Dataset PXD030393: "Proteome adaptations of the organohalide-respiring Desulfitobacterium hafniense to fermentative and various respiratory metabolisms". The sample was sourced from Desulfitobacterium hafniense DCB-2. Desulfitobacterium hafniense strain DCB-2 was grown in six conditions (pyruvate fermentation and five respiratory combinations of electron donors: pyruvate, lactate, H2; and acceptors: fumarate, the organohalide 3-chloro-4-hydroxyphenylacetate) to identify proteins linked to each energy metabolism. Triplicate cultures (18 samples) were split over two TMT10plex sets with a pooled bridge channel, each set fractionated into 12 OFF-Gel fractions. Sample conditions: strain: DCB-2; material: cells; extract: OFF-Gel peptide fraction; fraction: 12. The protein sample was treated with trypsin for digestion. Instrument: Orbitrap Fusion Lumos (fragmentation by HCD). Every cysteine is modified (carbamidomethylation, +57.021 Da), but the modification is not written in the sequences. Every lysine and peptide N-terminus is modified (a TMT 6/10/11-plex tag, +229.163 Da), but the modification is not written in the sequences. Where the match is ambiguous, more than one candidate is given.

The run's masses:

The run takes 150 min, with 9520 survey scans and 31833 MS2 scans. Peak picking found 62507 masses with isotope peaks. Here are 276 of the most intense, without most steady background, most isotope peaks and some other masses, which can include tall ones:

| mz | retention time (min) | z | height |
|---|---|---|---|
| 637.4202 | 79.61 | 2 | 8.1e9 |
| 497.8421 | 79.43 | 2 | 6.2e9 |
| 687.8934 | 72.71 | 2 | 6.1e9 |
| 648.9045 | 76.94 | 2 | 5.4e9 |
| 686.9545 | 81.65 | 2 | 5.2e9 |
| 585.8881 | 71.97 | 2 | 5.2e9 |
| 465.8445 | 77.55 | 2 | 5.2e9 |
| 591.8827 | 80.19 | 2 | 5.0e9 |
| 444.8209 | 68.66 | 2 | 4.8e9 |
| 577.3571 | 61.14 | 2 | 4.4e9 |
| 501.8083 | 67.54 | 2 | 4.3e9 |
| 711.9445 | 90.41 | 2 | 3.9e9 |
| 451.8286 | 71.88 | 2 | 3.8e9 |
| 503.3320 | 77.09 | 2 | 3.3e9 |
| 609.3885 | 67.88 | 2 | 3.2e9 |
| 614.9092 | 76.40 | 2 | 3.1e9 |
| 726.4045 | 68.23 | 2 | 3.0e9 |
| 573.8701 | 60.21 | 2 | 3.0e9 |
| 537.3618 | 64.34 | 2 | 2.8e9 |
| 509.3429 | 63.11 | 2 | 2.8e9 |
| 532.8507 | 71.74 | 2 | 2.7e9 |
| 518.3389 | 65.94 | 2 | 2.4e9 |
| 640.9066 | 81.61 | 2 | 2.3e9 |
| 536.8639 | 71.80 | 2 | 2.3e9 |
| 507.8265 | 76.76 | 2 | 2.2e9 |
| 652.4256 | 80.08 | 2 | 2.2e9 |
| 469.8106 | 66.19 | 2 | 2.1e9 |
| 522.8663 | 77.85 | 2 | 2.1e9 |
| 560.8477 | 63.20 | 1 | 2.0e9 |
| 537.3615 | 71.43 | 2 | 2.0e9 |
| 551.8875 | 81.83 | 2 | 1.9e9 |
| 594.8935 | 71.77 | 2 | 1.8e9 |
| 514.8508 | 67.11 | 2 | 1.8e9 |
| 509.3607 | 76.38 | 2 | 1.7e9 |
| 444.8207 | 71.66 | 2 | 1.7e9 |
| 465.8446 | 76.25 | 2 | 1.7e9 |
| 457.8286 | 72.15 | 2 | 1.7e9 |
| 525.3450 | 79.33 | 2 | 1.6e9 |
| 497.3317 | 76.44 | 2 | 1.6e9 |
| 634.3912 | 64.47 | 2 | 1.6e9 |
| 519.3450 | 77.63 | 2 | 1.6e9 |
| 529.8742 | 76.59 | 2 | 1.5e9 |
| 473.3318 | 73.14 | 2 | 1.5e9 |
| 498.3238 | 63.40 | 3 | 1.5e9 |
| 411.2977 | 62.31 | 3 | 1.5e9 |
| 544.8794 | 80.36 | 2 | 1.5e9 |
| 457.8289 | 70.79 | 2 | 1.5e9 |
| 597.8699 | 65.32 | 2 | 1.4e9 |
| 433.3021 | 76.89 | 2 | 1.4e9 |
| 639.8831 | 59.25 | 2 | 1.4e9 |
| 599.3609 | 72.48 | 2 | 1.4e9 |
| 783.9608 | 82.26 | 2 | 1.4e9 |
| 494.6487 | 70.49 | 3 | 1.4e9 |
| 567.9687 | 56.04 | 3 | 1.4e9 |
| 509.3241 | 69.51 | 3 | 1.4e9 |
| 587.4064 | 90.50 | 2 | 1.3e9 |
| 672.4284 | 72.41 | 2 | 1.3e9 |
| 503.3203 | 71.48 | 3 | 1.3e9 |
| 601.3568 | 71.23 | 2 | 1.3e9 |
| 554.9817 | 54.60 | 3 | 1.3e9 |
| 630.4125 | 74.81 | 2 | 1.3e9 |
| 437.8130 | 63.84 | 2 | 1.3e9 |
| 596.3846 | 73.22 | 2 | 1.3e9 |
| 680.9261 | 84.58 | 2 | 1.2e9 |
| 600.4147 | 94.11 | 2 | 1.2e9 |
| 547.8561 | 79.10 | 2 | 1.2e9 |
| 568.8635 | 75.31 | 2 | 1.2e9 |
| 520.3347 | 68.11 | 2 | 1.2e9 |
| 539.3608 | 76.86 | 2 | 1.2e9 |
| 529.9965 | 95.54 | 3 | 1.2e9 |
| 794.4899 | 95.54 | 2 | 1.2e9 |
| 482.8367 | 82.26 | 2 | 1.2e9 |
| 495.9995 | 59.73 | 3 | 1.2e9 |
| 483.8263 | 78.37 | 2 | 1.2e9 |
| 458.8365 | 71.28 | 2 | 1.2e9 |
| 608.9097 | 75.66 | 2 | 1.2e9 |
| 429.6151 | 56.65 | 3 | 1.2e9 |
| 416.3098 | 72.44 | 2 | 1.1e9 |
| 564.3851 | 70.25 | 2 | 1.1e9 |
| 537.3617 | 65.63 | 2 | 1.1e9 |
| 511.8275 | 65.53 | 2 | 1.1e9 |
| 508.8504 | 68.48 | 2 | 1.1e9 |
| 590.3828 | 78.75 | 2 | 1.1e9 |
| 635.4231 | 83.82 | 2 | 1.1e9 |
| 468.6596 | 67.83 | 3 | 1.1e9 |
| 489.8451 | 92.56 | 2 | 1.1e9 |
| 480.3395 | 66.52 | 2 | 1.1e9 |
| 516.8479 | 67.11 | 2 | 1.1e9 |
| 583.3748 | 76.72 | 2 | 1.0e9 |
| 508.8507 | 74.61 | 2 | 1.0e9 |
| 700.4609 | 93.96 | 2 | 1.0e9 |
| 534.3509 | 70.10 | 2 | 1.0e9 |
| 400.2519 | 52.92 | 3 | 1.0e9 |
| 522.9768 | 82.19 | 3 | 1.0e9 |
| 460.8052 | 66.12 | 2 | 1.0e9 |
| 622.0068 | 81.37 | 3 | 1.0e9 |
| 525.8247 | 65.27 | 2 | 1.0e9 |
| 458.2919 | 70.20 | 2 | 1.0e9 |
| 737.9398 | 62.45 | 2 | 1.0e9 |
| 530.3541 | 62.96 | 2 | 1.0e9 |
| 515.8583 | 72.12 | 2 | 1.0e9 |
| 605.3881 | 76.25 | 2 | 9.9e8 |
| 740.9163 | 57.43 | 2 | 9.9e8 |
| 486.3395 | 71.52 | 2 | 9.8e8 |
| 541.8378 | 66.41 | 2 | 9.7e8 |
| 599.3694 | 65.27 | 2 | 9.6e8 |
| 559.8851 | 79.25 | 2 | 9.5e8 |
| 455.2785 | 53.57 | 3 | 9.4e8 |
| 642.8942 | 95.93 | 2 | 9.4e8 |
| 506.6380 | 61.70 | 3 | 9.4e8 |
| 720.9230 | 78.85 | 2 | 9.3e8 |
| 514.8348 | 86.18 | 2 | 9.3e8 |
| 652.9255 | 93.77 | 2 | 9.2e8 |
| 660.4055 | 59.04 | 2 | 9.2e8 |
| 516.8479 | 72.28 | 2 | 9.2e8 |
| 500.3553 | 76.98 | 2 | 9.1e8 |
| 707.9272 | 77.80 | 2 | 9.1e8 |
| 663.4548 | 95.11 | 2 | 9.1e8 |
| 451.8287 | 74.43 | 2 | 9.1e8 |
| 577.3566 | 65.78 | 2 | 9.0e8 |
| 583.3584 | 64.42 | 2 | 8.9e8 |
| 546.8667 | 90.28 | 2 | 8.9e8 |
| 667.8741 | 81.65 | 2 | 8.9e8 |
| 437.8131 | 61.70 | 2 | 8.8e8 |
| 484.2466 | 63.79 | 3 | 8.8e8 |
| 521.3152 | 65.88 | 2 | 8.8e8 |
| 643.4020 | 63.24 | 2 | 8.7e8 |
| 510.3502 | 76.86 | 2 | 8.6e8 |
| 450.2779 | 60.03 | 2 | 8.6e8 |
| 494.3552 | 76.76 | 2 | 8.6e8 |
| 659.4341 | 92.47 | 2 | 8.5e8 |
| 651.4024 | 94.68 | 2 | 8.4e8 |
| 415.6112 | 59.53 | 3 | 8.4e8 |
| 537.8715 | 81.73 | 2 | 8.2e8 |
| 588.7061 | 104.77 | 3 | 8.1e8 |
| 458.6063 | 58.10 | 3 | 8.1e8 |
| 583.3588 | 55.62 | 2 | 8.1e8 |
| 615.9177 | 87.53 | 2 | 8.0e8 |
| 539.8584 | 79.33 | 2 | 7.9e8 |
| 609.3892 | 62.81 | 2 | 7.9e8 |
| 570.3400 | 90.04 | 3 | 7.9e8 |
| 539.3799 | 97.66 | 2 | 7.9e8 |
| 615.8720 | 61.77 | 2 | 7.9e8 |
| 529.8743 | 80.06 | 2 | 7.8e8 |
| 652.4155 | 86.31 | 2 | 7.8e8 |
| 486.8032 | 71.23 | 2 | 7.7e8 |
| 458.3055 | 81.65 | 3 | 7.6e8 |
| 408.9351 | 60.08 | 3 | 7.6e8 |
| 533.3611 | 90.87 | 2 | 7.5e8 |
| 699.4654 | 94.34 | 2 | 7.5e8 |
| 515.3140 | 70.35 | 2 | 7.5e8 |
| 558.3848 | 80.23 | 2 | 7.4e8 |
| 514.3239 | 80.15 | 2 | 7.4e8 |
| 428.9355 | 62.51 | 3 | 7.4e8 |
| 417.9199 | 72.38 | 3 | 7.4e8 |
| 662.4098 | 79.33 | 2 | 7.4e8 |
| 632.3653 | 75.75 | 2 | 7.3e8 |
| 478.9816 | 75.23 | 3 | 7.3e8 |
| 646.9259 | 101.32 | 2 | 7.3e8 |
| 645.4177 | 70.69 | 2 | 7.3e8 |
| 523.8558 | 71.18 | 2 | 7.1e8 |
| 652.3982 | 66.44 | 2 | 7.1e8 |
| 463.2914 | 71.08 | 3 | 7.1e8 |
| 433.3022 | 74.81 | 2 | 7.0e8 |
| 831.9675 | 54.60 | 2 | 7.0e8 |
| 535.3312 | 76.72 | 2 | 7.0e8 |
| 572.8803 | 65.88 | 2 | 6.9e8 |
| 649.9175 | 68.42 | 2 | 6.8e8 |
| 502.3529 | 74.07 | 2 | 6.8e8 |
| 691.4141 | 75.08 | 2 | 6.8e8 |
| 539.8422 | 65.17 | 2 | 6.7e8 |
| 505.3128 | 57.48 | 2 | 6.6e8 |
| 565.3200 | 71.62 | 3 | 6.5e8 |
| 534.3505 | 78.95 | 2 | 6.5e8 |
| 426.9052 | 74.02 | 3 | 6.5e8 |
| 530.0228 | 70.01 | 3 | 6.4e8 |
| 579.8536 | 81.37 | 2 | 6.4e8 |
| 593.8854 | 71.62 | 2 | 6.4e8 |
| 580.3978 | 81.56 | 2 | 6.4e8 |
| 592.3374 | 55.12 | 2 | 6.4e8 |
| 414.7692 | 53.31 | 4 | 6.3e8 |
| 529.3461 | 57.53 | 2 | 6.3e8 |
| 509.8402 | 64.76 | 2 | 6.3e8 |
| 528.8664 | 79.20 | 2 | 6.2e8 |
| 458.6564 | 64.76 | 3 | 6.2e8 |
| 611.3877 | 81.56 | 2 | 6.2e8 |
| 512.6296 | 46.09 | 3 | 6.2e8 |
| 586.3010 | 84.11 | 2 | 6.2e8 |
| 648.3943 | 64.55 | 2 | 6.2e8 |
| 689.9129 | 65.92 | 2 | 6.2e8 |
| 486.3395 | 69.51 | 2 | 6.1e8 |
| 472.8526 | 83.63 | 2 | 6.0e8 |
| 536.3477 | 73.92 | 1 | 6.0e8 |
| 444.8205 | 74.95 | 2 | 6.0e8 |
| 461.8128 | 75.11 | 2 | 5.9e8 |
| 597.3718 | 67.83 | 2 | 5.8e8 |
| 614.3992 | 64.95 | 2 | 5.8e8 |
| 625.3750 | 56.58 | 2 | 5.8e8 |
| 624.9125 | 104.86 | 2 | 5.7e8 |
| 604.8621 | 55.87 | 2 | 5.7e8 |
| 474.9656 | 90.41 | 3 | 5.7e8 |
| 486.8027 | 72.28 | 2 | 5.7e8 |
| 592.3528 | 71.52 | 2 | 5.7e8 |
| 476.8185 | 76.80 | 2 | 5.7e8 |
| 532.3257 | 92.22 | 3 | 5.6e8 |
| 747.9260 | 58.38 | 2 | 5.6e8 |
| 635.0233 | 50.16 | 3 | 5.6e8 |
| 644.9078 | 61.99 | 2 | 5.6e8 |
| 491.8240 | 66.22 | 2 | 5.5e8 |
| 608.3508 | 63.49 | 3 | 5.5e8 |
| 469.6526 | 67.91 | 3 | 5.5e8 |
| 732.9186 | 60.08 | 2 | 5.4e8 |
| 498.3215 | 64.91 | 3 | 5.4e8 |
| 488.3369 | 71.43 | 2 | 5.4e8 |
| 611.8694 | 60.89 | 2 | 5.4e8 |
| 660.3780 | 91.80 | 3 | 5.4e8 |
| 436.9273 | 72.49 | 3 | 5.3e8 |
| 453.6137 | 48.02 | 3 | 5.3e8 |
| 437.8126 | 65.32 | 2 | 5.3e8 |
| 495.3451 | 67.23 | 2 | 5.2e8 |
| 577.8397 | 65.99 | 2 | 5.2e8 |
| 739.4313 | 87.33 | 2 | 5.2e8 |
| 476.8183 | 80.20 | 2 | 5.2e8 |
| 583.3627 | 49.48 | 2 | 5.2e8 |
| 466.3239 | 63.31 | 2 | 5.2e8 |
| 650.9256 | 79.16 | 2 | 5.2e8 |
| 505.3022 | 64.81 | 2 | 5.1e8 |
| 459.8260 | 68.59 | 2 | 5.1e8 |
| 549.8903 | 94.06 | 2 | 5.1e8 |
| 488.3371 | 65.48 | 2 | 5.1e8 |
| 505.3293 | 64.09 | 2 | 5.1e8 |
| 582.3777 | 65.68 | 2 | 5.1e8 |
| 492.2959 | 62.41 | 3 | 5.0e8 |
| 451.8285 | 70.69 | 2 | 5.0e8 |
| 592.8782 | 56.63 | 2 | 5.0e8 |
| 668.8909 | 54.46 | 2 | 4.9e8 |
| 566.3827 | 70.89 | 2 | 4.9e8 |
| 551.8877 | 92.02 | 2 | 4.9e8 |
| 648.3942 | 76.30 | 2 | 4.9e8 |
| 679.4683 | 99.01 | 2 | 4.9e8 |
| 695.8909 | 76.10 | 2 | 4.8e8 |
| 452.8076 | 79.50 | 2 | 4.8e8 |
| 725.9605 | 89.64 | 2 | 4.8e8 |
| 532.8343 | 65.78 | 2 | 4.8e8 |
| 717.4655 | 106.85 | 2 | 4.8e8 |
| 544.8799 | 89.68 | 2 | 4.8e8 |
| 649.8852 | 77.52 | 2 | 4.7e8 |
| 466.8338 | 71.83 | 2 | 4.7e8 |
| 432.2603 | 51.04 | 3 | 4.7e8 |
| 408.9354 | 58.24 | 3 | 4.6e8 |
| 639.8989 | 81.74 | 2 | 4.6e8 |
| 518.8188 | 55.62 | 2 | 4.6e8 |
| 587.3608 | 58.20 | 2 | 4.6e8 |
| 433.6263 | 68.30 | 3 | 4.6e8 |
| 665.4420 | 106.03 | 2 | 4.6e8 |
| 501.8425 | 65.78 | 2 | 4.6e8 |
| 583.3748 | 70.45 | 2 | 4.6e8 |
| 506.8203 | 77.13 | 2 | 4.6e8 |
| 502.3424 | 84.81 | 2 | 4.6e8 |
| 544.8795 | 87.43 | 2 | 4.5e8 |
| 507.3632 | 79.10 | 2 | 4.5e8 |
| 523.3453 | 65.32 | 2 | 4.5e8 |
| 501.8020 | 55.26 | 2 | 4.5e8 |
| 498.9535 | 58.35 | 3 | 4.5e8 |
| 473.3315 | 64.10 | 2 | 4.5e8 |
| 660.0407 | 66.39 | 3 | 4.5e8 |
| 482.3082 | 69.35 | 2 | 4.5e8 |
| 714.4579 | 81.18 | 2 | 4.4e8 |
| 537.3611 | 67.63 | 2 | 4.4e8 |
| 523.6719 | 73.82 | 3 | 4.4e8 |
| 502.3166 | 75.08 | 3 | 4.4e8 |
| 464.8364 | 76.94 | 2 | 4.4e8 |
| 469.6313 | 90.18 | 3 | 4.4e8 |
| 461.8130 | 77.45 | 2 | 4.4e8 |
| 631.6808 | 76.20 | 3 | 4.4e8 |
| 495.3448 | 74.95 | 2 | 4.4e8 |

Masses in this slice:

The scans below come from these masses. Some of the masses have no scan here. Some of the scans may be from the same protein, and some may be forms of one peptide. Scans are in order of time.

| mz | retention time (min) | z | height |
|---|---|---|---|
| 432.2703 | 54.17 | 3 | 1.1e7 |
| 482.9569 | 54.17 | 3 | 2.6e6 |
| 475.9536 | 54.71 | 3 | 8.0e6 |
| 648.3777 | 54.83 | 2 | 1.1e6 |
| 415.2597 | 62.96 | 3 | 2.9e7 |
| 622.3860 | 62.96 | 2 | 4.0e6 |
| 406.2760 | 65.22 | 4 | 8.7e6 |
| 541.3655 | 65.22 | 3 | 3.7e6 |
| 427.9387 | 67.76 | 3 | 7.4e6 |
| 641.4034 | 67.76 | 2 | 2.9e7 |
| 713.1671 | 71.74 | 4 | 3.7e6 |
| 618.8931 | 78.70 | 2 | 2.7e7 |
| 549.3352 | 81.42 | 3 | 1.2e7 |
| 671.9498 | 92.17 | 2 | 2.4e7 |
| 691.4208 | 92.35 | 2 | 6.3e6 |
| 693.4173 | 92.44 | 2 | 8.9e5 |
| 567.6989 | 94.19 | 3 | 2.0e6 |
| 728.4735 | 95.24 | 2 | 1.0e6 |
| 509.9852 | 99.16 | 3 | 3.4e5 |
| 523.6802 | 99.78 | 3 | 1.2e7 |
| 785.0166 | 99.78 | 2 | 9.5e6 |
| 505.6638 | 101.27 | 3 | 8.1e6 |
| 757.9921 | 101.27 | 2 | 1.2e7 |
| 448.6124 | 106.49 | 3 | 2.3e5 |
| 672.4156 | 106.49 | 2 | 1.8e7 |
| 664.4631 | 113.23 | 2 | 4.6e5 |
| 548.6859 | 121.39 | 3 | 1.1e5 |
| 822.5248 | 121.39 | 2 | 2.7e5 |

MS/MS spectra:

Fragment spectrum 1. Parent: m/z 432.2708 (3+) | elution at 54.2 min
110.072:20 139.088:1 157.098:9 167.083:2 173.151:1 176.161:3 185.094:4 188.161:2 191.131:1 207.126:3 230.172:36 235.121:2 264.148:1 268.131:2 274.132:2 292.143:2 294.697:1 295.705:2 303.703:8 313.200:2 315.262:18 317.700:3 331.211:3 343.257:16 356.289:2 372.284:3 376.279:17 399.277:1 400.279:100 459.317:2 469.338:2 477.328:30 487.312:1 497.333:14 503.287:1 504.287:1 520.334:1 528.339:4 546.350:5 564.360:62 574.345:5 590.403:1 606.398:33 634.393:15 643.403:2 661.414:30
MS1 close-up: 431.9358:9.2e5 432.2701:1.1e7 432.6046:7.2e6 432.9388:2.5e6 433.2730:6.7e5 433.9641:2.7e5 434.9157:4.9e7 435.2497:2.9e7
Annotation:
376.279	y1
477.328	y2
564.360	y3
661.414	y4
331.211	y4 2+
343.257	b1
400.279	b2
497.333	b3
634.393	b4
317.700	b4 2+
459.317	y2-H2O
546.350	y3-H2O
643.403	y4-H2O
315.262	a1
372.284	a2
469.338	a3
606.398	a4
157.098	internal PS-CO
167.083	internal PS-H2O
185.094	internal PS
207.126	internal PH-CO
235.121	internal PH
292.143	internal GPH
110.072	imm(H)
230.172	cleaved tag
Match: IGPHPSTK [very high]

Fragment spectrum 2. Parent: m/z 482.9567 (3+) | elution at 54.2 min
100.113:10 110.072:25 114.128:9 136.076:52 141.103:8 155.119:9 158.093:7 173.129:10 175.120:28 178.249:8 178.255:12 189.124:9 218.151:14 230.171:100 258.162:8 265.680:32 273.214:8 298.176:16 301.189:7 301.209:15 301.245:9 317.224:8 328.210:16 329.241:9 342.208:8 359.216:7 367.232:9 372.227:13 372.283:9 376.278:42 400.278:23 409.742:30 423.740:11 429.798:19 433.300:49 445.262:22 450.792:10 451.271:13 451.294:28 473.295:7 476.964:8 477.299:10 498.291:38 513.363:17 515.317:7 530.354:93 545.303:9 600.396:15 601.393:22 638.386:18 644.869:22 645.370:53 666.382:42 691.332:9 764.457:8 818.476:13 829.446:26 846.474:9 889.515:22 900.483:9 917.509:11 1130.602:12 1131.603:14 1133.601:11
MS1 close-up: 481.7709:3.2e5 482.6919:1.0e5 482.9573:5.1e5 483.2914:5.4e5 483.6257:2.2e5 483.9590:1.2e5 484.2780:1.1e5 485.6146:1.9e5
Annotation:
376.278	y1
433.300	y2
530.354	y3
265.680	y3 2+
601.393	y4
764.457	y5
359.216	b1
515.317	b2
258.162	b2 2+
342.208	b4 2+
846.474	b5
423.740	b5 2+
917.509	b6
498.291	b2-NH3
298.176	b3-NH3 2+
666.382	b4-NH3
829.446	b5-NH3
900.483	b6-NH3
818.476	a5
889.515	a6
136.076	imm(Y)
230.171	cleaved tag
Match: ERPAYAPGK [very high]

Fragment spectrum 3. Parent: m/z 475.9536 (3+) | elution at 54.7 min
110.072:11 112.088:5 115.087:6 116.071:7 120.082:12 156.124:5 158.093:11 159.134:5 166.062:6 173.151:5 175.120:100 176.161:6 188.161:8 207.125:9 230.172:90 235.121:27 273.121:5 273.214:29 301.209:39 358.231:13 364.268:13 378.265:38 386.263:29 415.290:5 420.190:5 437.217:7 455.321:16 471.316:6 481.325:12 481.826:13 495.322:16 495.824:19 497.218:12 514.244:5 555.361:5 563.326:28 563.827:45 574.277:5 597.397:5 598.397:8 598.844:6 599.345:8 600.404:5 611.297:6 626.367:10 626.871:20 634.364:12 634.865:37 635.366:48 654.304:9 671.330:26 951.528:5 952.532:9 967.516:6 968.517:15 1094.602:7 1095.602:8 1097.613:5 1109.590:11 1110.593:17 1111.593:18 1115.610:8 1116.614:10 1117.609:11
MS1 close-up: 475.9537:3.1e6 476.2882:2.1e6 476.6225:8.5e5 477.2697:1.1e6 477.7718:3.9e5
Annotation:
175.120	y1
437.217	y3
574.277	y4
671.330	y5
563.326	y7 2+
301.209	b1
378.265	b3 2+
495.322	b5 2+
626.367	b7 2+
158.093	y1-NH3
273.121	y2-NH3
420.190	y3-NH3
654.304	y5-NH3
273.214	a1
497.218	internal PHFD
951.528	internal PKPHFD
110.072	imm(H)
112.088	imm(R-NH3)
120.082	imm(F)
230.172	cleaved tag
495.824	b5 2+ 13C
Match: APKPHFDR [very high]

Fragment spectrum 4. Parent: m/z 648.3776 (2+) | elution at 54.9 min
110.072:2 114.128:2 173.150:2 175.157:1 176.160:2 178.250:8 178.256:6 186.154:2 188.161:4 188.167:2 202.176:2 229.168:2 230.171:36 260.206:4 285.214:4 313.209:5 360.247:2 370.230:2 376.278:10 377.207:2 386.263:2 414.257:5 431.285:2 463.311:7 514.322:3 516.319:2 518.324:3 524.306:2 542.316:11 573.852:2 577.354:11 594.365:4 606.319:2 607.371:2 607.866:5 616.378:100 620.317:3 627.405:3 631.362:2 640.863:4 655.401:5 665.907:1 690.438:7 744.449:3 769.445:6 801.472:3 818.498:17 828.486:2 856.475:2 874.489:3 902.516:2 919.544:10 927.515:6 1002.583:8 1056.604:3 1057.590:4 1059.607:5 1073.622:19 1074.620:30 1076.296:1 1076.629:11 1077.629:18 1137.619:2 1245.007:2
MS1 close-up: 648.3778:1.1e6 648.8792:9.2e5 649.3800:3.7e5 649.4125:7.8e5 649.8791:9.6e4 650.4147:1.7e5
Annotation:
376.278	y1
463.311	y2
577.354	y3
690.438	y4
818.498	y5
919.544	y6
377.207	b1
606.319	b3
801.472	y5-NH3
902.516	y6-NH3
414.257	b2-CH4SO
542.316	b3-CH4SO
655.401	b4-CH4SO
769.445	b5-CH4SO
856.475	b6-CH4SO
616.378	precursor-CH4SO 2+
230.171	cleaved tag
Match: M[+15.9949]TQLNSK [very high]

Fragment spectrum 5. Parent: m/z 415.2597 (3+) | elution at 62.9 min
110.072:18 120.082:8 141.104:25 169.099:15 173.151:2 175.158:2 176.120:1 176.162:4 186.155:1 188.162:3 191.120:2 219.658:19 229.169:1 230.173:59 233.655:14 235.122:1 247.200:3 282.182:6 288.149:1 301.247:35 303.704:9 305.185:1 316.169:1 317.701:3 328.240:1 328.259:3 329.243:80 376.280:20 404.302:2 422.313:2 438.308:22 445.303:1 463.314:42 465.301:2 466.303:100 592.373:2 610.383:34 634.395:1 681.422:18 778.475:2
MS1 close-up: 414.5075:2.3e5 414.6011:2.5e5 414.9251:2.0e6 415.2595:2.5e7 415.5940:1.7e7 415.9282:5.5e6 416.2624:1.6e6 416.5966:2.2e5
Annotation:
376.280	y1
463.314	y2
610.383	y3
681.422	y4
778.475	y5
329.243	b1
466.303	b2
233.655	b2 2+
282.182	b3 2+
634.395	b4
317.701	b4 2+
445.303	y2-H2O
592.373	y3-H2O
301.247	a1
438.308	a2
141.104	internal PA-CO
169.099	internal PA
235.122	internal HP
316.169	internal PAF
110.072	imm(H)
120.082	imm(F)
230.173	cleaved tag
Match: VHPAFSK [very high]

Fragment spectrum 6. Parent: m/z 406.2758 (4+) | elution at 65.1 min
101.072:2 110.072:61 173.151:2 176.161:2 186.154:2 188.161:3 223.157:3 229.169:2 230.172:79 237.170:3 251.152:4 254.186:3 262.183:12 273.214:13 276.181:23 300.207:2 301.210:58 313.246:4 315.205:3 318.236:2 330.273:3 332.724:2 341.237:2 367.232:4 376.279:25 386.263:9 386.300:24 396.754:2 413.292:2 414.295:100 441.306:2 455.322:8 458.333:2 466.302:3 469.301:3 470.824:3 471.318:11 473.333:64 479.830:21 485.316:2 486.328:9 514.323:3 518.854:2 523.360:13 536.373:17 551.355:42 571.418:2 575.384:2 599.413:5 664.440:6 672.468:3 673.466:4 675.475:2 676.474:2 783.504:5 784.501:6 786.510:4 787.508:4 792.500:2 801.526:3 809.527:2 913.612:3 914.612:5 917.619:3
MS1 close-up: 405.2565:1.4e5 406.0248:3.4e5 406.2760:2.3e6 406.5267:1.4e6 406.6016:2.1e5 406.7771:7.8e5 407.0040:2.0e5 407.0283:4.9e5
Annotation:
376.279	y1
473.333	y2
237.170	y2 2+
479.830	y4 2+
536.373	y5 2+
301.210	b1
414.295	b2
551.355	b3
276.181	b3 2+
664.440	b4
332.724	b4 2+
792.500	b5
396.754	b5 2+
575.384	b6 2+
455.322	y2-H2O
471.318	y4-NH3 2+
273.214	a1
386.300	a2
523.360	a3
223.157	internal IH-CO
251.152	internal IH
458.333	internal QK-CO
486.328	internal QK
599.413	internal LQK
101.072	imm(Q)
110.072	imm(H)
230.172	cleaved tag
Match: AIHLQKPK [very high]

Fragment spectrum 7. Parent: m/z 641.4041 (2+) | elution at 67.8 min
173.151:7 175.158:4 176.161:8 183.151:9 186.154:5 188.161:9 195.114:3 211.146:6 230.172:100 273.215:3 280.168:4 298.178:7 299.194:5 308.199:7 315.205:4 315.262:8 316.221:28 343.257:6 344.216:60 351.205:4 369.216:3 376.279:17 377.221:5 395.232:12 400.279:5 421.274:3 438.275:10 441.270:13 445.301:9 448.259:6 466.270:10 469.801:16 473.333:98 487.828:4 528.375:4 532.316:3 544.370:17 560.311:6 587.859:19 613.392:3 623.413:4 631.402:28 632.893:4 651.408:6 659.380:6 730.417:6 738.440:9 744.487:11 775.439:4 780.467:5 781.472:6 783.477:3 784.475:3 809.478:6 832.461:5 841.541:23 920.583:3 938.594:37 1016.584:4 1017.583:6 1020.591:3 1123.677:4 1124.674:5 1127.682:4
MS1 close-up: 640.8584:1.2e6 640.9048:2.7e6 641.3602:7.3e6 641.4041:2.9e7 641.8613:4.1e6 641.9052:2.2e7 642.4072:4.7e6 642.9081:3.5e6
Annotation:
376.279	y1
473.333	y2
544.370	y3
631.402	y4
744.487	y5
841.541	y6
421.274	y6 2+
938.594	y7
469.801	y7 2+
344.216	b1
441.270	b2
651.408	b4
738.440	b5
809.478	b6
613.392	y4-H2O
920.583	y7-H2O
316.221	a1
623.413	a4
632.893	precursor-NH3 2+
183.151	internal PL-CO
195.114	internal PP
211.146	internal PL
280.168	internal PLS-H2O
298.178	internal PLS
308.199	internal PPL
369.216	internal PLSA
395.232	internal PPLS
466.270	internal PPLSA
230.172	cleaved tag
Match: NPPLSAPK [very high]

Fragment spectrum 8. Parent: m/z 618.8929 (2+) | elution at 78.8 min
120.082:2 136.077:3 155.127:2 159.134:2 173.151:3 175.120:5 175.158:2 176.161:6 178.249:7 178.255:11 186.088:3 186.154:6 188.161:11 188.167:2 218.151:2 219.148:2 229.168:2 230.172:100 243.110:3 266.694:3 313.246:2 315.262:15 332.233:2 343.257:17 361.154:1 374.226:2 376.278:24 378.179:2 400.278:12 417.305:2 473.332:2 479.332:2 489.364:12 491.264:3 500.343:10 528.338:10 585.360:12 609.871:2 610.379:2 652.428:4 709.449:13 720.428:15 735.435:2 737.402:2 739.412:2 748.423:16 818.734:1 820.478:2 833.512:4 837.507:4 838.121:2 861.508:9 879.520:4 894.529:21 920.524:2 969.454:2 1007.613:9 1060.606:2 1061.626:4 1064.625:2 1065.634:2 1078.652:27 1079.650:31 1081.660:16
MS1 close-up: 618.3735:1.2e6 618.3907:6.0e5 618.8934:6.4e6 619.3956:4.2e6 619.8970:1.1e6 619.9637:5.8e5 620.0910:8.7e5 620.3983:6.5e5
Annotation:
376.278	y1
489.364	y2
652.428	y3
709.449	y4
837.507	y5
894.529	y6
343.257	b1
400.278	b2
528.338	b3
585.360	b4
748.423	b5
861.508	b6
820.478	y5-NH3
315.262	a1
500.343	a3
720.428	a5
833.512	a6
610.379	precursor-NH3 2+
243.110	internal GQG
136.077	imm(Y)
230.172	cleaved tag
Match: LGQGYLK [very high]

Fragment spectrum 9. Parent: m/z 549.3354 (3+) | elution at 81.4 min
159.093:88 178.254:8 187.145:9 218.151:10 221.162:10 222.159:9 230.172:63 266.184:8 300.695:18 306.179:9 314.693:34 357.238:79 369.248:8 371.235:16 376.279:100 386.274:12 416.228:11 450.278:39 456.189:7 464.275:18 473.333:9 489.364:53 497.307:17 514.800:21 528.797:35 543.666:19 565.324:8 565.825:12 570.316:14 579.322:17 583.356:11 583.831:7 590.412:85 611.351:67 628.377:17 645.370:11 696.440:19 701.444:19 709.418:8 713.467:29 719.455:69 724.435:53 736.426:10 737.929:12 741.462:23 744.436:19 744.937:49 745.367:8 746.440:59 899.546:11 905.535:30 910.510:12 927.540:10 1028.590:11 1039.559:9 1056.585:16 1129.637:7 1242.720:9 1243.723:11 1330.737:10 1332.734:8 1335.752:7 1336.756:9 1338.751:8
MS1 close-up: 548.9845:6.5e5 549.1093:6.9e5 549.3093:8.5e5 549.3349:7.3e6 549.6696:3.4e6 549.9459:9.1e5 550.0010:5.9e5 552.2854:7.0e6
Annotation:
376.279	y1
489.364	y2
590.412	y3
719.455	y4
905.535	y5
386.274	b1
628.377	b3
314.693	b3 2+
741.462	b4
371.235	b4 2+
927.540	b5
464.275	b5 2+
1056.585	b6
528.797	b6 2+
579.322	b7 2+
701.444	y4-H2O
1242.720	y8-H2O
497.307	b2-NH3
611.351	b3-NH3
306.179	b3-NH3 2+
724.435	b4-NH3
910.510	b5-NH3
1039.559	b6-NH3
570.316	b7-H2O 2+
713.467	a4
899.546	a5
1028.590	a6
159.093	imm(W)
230.172	cleaved tag
1243.723	y8-H2O 13C
Match: RQNLWETLK [very high]

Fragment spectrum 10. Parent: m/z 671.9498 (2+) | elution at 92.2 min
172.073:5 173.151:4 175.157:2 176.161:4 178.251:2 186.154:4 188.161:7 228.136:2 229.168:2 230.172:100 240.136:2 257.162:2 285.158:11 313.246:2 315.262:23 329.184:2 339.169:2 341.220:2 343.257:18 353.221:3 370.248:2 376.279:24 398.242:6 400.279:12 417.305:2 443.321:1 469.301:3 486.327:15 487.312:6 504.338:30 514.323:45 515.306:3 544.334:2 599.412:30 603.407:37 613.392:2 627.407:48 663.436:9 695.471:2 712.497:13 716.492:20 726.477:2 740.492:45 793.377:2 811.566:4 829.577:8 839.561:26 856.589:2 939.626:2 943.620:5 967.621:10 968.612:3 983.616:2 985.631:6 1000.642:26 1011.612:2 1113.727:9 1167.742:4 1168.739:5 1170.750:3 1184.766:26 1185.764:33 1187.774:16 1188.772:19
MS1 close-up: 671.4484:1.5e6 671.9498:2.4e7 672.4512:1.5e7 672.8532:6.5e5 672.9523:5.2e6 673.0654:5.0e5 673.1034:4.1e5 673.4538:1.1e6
Annotation:
376.279	y1
504.338	y2
603.407	y3
716.492	y4
829.577	y5
943.620	y6
1000.642	y7
343.257	b1
400.279	b2
514.323	b3
627.407	b4
740.492	b5
839.561	b6
967.621	b7
487.312	y2-NH3
983.616	y7-NH3
315.262	a1
486.327	a3
599.412	a4
712.497	a5
811.566	a6
939.626	a7
663.436	precursor-NH3 2+
172.073	internal GN
228.136	internal NL
285.158	internal GNL
341.220	internal NLI
398.242	internal GNLI
230.172	cleaved tag
Match: IGNLIVQK [very high]

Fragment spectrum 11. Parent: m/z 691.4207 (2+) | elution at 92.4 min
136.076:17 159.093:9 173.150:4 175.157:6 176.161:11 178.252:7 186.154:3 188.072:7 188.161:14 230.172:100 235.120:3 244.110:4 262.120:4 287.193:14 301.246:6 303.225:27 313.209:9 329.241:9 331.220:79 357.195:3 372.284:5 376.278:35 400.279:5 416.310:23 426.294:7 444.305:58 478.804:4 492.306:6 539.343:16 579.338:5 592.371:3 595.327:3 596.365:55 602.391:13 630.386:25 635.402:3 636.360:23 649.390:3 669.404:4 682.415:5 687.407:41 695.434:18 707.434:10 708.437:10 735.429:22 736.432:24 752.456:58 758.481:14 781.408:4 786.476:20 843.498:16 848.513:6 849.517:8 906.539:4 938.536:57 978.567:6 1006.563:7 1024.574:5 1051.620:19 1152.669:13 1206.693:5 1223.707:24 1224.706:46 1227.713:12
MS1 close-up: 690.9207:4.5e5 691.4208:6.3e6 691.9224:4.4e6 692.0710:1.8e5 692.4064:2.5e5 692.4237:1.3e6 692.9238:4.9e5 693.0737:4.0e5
Annotation:
376.278	y1
539.343	y2
596.365	y3
695.434	y4
752.456	y5
938.536	y6
1051.620	y7
331.220	b1
444.305	b2
630.386	b3
687.407	b4
786.476	b5
843.498	b6
1006.563	b7
579.338	y3-NH3
735.429	y5-NH3
426.294	b2-H2O
303.225	a1
416.310	a2
602.391	a3
758.481	a5
978.567	a7
682.415	precursor-H2O 2+
244.110	internal WG
357.195	internal IWG
136.076	imm(Y)
159.093	imm(W)
230.172	cleaved tag
Match: TIWGVGYK [very high]

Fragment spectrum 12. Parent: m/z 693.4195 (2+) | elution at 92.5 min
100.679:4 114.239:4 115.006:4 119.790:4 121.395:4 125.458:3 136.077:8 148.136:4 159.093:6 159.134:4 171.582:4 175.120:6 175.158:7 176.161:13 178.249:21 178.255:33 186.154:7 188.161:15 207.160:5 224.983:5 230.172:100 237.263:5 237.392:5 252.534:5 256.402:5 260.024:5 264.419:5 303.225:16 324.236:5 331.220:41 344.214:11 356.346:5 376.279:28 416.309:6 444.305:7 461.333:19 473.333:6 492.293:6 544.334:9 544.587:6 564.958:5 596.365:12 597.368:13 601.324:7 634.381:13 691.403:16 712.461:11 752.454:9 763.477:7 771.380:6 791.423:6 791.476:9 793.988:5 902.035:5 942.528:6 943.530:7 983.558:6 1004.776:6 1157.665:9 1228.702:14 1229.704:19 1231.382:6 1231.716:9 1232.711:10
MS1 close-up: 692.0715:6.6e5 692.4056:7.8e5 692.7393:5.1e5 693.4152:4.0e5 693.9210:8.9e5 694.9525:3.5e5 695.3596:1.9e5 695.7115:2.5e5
Against scan 11, this peptide measures about 4.00 Da heavier. Shared peaks include scan 11's b1, b2, y1, y3 and y5. Moved by the same mass: that scan's b3 to 634.381, b4 to 691.403, y6 to 942.528.
Annotation:
376.279	y1
596.365	y3
752.454	y5
942.528	y6
331.220	b1
444.305	b2
634.381	b3
691.403	b4
303.225	a1
416.309	a2
136.077	imm(Y)
159.093	imm(W)
230.172	cleaved tag
943.530	y6 13C
Match: TIW[+3.9949]GVGYK [high]

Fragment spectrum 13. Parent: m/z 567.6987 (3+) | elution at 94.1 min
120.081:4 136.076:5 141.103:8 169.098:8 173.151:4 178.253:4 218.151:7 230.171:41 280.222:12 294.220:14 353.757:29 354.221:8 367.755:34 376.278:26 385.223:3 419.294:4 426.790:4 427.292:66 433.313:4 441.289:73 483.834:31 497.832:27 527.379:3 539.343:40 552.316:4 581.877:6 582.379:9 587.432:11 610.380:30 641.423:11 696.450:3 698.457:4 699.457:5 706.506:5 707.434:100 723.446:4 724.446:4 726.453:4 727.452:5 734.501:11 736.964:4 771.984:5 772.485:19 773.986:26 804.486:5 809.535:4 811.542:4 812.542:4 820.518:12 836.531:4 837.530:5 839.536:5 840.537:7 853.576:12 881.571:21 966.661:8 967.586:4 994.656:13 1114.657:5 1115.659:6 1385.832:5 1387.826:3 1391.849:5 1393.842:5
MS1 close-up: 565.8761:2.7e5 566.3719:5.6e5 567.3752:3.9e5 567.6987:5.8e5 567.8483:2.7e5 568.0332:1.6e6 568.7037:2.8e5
Annotation:
376.278	y1
539.343	y2
610.380	y3
707.434	y4
354.221	y4 2+
820.518	y5
967.586	y6
1114.657	y7
587.432	b1
294.220	b1 2+
734.501	b2
367.755	b2 2+
881.571	b3
441.289	b3 2+
994.656	b4
497.832	b4 2+
581.877	b6 2+
706.506	a2
853.576	a3
966.661	a4
141.103	internal PA-CO
169.098	internal PA
120.081	imm(F)
136.076	imm(Y)
230.171	cleaved tag
1115.659	y7 13C
Match: KFFLPAYK [very high]

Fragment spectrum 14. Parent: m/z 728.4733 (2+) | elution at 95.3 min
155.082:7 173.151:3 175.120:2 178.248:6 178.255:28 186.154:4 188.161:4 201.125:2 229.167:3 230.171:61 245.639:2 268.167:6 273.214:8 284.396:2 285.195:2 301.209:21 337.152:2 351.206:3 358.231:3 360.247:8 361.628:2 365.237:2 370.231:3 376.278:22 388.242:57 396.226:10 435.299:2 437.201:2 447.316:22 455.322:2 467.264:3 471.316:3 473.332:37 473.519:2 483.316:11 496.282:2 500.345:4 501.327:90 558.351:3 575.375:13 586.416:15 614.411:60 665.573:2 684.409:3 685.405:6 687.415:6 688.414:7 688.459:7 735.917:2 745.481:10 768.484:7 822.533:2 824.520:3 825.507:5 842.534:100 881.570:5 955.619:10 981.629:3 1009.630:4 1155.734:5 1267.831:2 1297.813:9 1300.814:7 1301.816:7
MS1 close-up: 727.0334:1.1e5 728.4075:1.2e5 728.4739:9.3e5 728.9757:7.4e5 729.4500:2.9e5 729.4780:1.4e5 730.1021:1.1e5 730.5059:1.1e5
Annotation:
376.278	y1
447.316	y2
575.375	y3
688.459	y4
745.481	y5
842.534	y6
955.619	y7
1155.734	y9
301.209	b1
388.242	b2
501.327	b3
614.411	b4
768.484	b6
881.570	b7
1009.630	b8
558.351	y3-NH3
825.507	y6-NH3
370.231	b2-H2O
483.316	b3-H2O
273.214	a1
360.247	a2
473.332	a3
586.416	a4
981.629	a8
155.082	internal PG
201.125	internal SL
268.167	internal IPG
396.226	internal PGLQ
467.264	internal PGLQA
230.171	cleaved tag
Match: ASLIPGLQAK [very high]

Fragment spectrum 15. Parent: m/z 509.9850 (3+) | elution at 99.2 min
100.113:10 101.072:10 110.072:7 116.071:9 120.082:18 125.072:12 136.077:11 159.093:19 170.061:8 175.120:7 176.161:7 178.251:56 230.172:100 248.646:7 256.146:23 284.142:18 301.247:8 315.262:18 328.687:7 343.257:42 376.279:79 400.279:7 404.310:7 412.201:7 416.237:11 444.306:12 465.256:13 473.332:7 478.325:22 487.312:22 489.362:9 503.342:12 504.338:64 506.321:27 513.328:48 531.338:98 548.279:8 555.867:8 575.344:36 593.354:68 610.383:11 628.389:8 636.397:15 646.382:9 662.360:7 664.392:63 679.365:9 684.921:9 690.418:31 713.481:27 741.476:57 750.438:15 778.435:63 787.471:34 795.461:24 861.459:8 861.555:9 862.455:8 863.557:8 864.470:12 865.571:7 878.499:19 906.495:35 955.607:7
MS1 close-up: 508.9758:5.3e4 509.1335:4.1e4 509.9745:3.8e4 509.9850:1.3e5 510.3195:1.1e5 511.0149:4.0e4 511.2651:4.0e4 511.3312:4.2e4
Annotation:
376.279	y1
504.338	y2
690.418	y3
787.471	y4
593.354	y8 2+
343.257	b1
444.306	b2
531.338	b3
628.389	b4
741.476	b5
487.312	y2-NH3
513.328	b3-H2O
610.383	b4-H2O
315.262	a1
503.342	a3
713.481	a5
256.146	internal PW-CO
284.142	internal PW
412.201	internal PWQ
101.072	imm(Q)
159.093	imm(W)
230.172	cleaved tag
Match: LTSPLPWQK [very high]

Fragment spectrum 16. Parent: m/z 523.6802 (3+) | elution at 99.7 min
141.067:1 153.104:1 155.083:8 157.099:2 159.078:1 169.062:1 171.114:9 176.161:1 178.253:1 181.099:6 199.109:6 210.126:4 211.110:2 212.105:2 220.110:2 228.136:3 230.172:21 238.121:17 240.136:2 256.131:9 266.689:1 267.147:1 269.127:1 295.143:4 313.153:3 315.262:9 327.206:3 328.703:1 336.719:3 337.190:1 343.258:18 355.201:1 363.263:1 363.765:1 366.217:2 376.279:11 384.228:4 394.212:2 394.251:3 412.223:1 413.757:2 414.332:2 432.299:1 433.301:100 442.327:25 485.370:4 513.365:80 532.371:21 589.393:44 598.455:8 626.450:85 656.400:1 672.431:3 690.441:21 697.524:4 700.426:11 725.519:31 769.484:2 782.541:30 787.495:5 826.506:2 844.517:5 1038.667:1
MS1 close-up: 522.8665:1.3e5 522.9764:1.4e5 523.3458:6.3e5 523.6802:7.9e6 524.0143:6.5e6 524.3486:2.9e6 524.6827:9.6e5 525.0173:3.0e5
Annotation:
376.279	y1
433.301	y2
532.371	y3
266.689	y3 2+
589.393	y4
690.441	y5
787.495	y6
394.251	y6 2+
844.517	y7
343.258	b1
442.327	b2
513.365	b3
626.450	b4
725.519	b5
782.541	b6
672.431	y5-H2O
336.719	y5-H2O 2+
769.484	y6-H2O
826.506	y7-H2O
413.757	y7-H2O 2+
1038.667	y9-H2O
315.262	a1
414.332	a2
485.370	a3
598.455	a4
697.524	a5
141.067	internal TG-H2O
155.083	internal GP
157.099	internal VG
159.078	internal TG
171.114	internal VA
181.099	internal PT-H2O
199.109	internal PT
238.121	internal GPT-H2O
256.131	internal GPT
313.153	internal GPTG
355.201	internal VGPT
412.223	internal PTGVG
230.172	cleaved tag
Match: IVALVGPTGVGK [very high]

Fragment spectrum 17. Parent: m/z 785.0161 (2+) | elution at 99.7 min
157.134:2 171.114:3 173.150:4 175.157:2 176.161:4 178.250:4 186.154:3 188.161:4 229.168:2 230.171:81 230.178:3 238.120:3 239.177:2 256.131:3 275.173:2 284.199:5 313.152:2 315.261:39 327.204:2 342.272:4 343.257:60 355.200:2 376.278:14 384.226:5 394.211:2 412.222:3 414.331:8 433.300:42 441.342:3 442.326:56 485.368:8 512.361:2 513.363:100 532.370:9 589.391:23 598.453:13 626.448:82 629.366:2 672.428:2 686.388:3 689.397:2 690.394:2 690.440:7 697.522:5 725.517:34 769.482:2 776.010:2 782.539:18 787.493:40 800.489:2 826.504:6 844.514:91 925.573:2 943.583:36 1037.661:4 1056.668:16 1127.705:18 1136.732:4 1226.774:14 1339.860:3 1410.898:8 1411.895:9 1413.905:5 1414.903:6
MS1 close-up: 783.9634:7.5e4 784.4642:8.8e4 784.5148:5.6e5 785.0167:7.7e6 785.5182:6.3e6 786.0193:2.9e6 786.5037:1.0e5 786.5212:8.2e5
The same neutral mass as scan 16, at another charge and at about the same time. Shared peaks include that scan's b6, y1, y2, y3, y4, y5, y6 and y7.
Annotation:
376.278	y1
433.300	y2
532.370	y3
589.391	y4
690.440	y5
787.493	y6
844.514	y7
943.583	y8
1056.668	y9
1127.705	y10
1226.774	y11
343.257	b1
442.326	b2
513.363	b3
626.448	b4
725.517	b5
782.539	b6
1037.661	b9
1136.732	b10
672.428	y5-H2O
769.482	y6-H2O
826.504	y7-H2O
925.573	y8-H2O
315.261	a1
414.331	a2
485.368	a3
598.453	a4
697.522	a5
776.010	precursor-H2O 2+
171.114	internal VA
238.120	internal GPT-H2O
256.131	internal GPT
284.199	internal VAL
313.152	internal GPTG
355.200	internal VGPT
412.222	internal PTGVG
230.171	cleaved tag
Match: IVALVGPTGVGK [very high]

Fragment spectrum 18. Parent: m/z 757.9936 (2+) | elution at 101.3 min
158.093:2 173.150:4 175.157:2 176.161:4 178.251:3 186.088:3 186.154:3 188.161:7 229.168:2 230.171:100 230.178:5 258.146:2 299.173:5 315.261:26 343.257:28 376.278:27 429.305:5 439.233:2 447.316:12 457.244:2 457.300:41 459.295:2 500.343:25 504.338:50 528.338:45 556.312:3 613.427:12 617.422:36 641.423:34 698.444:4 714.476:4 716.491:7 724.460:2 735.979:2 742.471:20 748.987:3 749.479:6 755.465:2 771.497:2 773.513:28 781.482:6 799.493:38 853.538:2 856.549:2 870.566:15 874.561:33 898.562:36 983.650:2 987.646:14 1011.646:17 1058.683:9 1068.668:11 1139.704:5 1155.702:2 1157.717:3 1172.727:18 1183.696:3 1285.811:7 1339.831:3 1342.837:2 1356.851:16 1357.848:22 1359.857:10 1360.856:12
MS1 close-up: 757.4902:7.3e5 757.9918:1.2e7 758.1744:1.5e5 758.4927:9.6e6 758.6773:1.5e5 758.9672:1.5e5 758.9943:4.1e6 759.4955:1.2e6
Annotation:
376.278	y1
447.316	y2
504.338	y3
617.422	y4
716.491	y5
773.513	y6
874.561	y7
987.646	y8
1058.683	y9
1172.727	y10
343.257	b1
457.300	b2
528.338	b3
641.423	b4
742.471	b5
799.493	b6
898.562	b7
1011.646	b8
1068.668	b9
1139.704	b10
856.549	y7-H2O
1155.702	y10-NH3
724.460	b5-H2O
781.482	b6-H2O
315.261	a1
429.305	a2
500.343	a3
613.427	a4
714.476	a5
771.497	a6
870.566	a7
983.650	a8
748.987	precursor-H2O 2+
749.479	precursor-NH3 2+
158.093	internal NA-CO
186.088	internal NA
258.146	internal TGV
299.173	internal NAL
230.171	cleaved tag
Match: INALTGVIGAK [very high]

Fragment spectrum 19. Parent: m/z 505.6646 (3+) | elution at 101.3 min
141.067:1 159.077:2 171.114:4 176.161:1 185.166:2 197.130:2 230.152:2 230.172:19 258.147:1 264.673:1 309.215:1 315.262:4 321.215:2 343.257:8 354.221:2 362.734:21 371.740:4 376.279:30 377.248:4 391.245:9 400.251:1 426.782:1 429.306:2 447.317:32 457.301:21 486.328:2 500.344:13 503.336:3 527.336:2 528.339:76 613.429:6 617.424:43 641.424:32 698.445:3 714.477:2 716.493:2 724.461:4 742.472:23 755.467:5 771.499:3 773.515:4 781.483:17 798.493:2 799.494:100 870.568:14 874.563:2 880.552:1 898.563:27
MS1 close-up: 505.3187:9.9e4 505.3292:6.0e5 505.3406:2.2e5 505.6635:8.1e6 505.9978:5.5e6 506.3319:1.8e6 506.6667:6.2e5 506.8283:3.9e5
Same neutral mass as scan 18, in a different charge state and at about the same time. Recurring here: scan 18's b6, b7, y1, y2, y4, y5, y6 and y7.
Annotation:
376.279	y1
447.317	y2
617.424	y4
309.215	y4 2+
716.493	y5
773.515	y6
874.563	y7
343.257	b1
457.301	b2
528.339	b3
641.424	b4
742.472	b5
799.494	b6
898.563	b7
486.328	y3-H2O
724.461	b5-H2O
781.483	b6-H2O
880.552	b7-H2O
315.262	a1
429.306	a2
500.344	a3
613.429	a4
714.477	a5
771.499	a6
870.568	a7
141.067	internal TG-H2O
159.077	internal TG
171.114	internal IG
258.147	internal TGV
230.172	cleaved tag
Match: INALTGVIGAK [very high]

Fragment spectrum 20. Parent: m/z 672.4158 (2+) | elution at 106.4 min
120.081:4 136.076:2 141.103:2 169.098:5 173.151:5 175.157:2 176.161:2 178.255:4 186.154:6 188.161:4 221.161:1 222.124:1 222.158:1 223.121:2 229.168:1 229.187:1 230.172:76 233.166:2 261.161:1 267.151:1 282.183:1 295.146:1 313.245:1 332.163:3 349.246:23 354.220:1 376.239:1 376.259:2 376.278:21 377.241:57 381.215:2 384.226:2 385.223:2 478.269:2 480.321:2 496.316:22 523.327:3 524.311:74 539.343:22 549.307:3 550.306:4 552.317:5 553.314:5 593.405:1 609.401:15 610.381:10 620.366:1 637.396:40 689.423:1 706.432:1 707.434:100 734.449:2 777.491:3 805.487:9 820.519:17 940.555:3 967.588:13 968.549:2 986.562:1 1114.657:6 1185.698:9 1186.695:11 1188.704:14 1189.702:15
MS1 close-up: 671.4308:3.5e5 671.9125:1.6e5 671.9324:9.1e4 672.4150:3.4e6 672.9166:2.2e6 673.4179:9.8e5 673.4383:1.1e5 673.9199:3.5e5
Compared with scan 13, the neutral mass is about 357.26 Da lighter. The peaks in common include scan 13's y1, y2, y3, y4, y4 2+, y5 and y6. Shifted by that mass: that scan's b2 to 377.241 (b1 here), b3 to 524.311 (b2 here), b4 to 637.396 (b3 here).
Annotation:
376.278	y1
539.343	y2
610.381	y3
707.434	y4
354.220	y4 2+
820.519	y5
967.588	y6
377.241	b1
524.311	b2
637.396	b3
734.449	b4
805.487	b5
968.549	b6
689.423	y4-H2O
349.246	a1
496.316	a2
609.401	a3
777.491	a5
940.555	a6
141.103	internal PA-CO
169.098	internal PA
233.166	internal FL-CO
261.161	internal FL
282.183	internal LPA
332.163	internal PAY
120.081	imm(F)
136.076	imm(Y)
230.172	cleaved tag
Match: FFLPAYK [very high]

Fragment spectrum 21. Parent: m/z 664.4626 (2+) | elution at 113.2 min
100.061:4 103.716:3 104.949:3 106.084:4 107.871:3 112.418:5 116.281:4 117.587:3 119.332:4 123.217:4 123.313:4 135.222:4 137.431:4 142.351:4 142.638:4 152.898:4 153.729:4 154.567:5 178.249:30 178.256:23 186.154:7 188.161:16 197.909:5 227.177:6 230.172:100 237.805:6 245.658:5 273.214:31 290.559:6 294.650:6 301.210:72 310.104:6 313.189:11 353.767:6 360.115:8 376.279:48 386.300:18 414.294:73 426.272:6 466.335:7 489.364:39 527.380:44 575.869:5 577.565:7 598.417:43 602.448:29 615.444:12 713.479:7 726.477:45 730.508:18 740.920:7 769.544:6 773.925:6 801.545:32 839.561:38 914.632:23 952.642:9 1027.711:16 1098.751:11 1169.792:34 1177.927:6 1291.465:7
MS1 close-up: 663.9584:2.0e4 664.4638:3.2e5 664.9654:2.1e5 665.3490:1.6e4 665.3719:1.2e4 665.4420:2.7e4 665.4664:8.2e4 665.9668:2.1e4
Annotation:
376.279	y1
489.364	y2
602.448	y3
730.508	y4
801.545	y5
914.632	y6
1027.711	y7
301.210	b1
414.294	b2
527.380	b3
598.417	b4
726.477	b5
839.561	b6
952.642	b7
713.479	y4-NH3
273.214	a1
386.300	a2
227.177	internal IL
313.189	internal LAQ
426.272	internal ILAQ
230.172	cleaved tag
Match: AILAQLLK [very high]

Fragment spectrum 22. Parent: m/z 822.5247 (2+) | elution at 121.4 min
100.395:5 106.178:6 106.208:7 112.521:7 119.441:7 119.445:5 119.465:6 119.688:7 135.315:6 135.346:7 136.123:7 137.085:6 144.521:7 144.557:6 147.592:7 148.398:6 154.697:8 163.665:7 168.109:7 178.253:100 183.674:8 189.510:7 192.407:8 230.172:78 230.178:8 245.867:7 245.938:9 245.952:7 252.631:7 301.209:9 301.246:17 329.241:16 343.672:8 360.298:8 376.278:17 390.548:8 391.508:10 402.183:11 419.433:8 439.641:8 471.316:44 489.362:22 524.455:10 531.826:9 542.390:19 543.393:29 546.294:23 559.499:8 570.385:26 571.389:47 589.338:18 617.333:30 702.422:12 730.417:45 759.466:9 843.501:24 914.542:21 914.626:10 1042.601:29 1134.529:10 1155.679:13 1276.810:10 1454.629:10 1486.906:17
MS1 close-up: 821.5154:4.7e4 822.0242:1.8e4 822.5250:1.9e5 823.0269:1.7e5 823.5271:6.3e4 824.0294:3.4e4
Against scan 21, this peptide measures about 316.12 Da heavier. Recurring here: that scan's y1, y2 and y6. Shifted by that mass: scan 21's b1 to 617.333 (b4 here), b2 to 730.417 (b5 here), b3 to 843.501 (b6 here), b4 to 914.542 (b7 here), b5 to 1042.601 (b8 here).
Annotation:
376.278	y1
489.362	y2
914.626	y6
329.241	b1
546.294	b3
617.333	b4
730.417	b5
843.501	b6
914.542	b7
1042.601	b8
1155.679	b9
301.246	a1
589.338	a4
702.422	a5
402.183	internal GCAI
230.172	cleaved tag
Match: VGCAILAQLLK [very high]

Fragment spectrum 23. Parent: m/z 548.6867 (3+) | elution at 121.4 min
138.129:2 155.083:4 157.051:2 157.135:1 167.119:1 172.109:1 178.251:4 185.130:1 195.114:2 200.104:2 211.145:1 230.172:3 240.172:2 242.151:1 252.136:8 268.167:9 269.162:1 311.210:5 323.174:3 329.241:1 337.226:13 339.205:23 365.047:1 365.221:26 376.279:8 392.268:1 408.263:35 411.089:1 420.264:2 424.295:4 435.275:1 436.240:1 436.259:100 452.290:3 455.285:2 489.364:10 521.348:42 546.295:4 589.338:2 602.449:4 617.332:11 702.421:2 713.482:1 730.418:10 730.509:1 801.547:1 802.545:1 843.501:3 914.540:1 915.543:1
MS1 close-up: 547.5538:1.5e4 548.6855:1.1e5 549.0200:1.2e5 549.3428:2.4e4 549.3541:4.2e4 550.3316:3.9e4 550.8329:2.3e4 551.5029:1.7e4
Same neutral mass as scan 22, in a different charge state and at about the same time. Shared peaks include that scan's b1, b3, b4, b5, b6, b7, y1 and y2.
Annotation:
376.279	y1
489.364	y2
602.449	y3
730.509	y4
801.547	y5
420.264	y9 3+
329.241	b1
546.295	b3
617.332	b4
730.418	b5
843.501	b6
914.540	b7
713.482	y4-NH3
589.338	a4
702.421	a5
230.172	cleaved tag
Match: VGCAILAQLLK [high]

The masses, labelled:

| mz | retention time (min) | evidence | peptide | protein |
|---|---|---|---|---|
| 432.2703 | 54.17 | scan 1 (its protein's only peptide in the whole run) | IGPHPSTK | Biotin carboxylase (B8FQ64) (rests on one peptide) |
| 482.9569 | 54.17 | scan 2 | ERPAYAPGK | Flagellar biosynthesis protein FlhF (B8FTQ0) |
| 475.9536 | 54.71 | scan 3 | APKPHFDR | gpmI |
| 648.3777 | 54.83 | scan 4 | M[+15.9949]TQLNSK | gpmI |
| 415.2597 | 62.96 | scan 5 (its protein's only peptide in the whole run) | VHPAFSK | Branched-chain amino acid transport system carrier protein (B8FSU0) (rests on one peptide) |
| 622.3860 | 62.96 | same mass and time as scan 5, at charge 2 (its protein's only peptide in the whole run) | VHPAFSK | Branched-chain amino acid transport system carrier protein (B8FSU0) (rests on one peptide) |
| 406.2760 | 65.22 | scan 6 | AIHLQKPK | Peptidase M42 family protein (B8FX72) |
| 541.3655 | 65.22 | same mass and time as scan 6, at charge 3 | AIHLQKPK | Peptidase M42 family protein (B8FX72) |
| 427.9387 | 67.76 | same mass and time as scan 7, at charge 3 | NPPLSAPK | Peptidase M42 family protein (B8FX72) |
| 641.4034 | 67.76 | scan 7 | NPPLSAPK | Peptidase M42 family protein (B8FX72) |
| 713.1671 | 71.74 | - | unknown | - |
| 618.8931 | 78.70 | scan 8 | LGQGYLK | Peptidase M42 family protein (B8FX72) |
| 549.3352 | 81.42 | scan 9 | RQNLWETLK | Uroporphyrinogen-III decarboxylase-like protein (B8FS23) |
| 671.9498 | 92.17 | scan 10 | IGNLIVQK | Peptidase M42 family protein (B8FX72) |
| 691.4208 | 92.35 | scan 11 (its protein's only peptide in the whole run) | TIWGVGYK | Stage 0 sporulation protein A homolog (B8FSV6) (rests on one peptide) |
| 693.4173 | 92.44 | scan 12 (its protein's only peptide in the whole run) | TIW[+3.9949]GVGYK | Stage 0 sporulation protein A homolog (B8FSV6) (rests on one peptide) |
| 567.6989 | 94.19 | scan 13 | KFFLPAYK | Uroporphyrinogen-III decarboxylase-like protein (B8FS23) |
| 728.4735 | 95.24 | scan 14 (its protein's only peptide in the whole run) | ASLIPGLQAK | Ectoine/hydroxyectoine ABC transporter solute-binding protein (B8FW24) (rests on one peptide) |
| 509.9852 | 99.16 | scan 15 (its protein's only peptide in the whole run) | LTSPLPWQK | histidine kinase (B8FQL6) (rests on one peptide) |
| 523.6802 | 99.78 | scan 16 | IVALVGPTGVGK | Flagellar biosynthesis protein FlhF (B8FTQ0) |
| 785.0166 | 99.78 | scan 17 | IVALVGPTGVGK | Flagellar biosynthesis protein FlhF (B8FTQ0) |
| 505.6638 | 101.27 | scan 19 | INALTGVIGAK | Peptidase M42 family protein (B8FX72) |
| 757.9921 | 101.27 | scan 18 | INALTGVIGAK | Peptidase M42 family protein (B8FX72) |
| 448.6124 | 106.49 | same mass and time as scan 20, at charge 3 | FFLPAYK | Uroporphyrinogen-III decarboxylase-like protein (B8FS23) |
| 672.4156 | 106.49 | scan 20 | FFLPAYK | Uroporphyrinogen-III decarboxylase-like protein (B8FS23) |
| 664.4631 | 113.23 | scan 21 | AILAQLLK | Peptidase M42 family protein (B8FX72) |
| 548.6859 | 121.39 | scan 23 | VGCAILAQLLK | Peptidase M42 family protein (B8FX72) |
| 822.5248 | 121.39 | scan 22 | VGCAILAQLLK | Peptidase M42 family protein (B8FX72) |

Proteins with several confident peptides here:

- Scans 2, 16 and 17: 2 peptides of Flagellar biosynthesis protein FlhF (Dhaf_4133, B8FTQ0). These scans cover residues 86-94 and 218-229 of its 412 residues.
- Scans 3 and 4: 2 peptides of 2,3-bisphosphoglycerate-independent phosphoglycerate mutase (gpmI, B8FXW0). These scans cover residues 26-33 and 162-168 of its 511 residues.
- Scans 6, 7, 8, 10, 18, 19, 21, 22 and 23: 7 peptides of Peptidase M42 family protein (Dhaf_2767, B8FX72). These scans cover residues 39-54, 97-115, 157-163 and 171-181 of its 339 residues.
- Scans 9, 13 and 20: 3 peptides of Uroporphyrinogen-III decarboxylase-like protein (Dhaf_2125, B8FS23). These scans cover residues 5-13 and 194-201 of its 327 residues.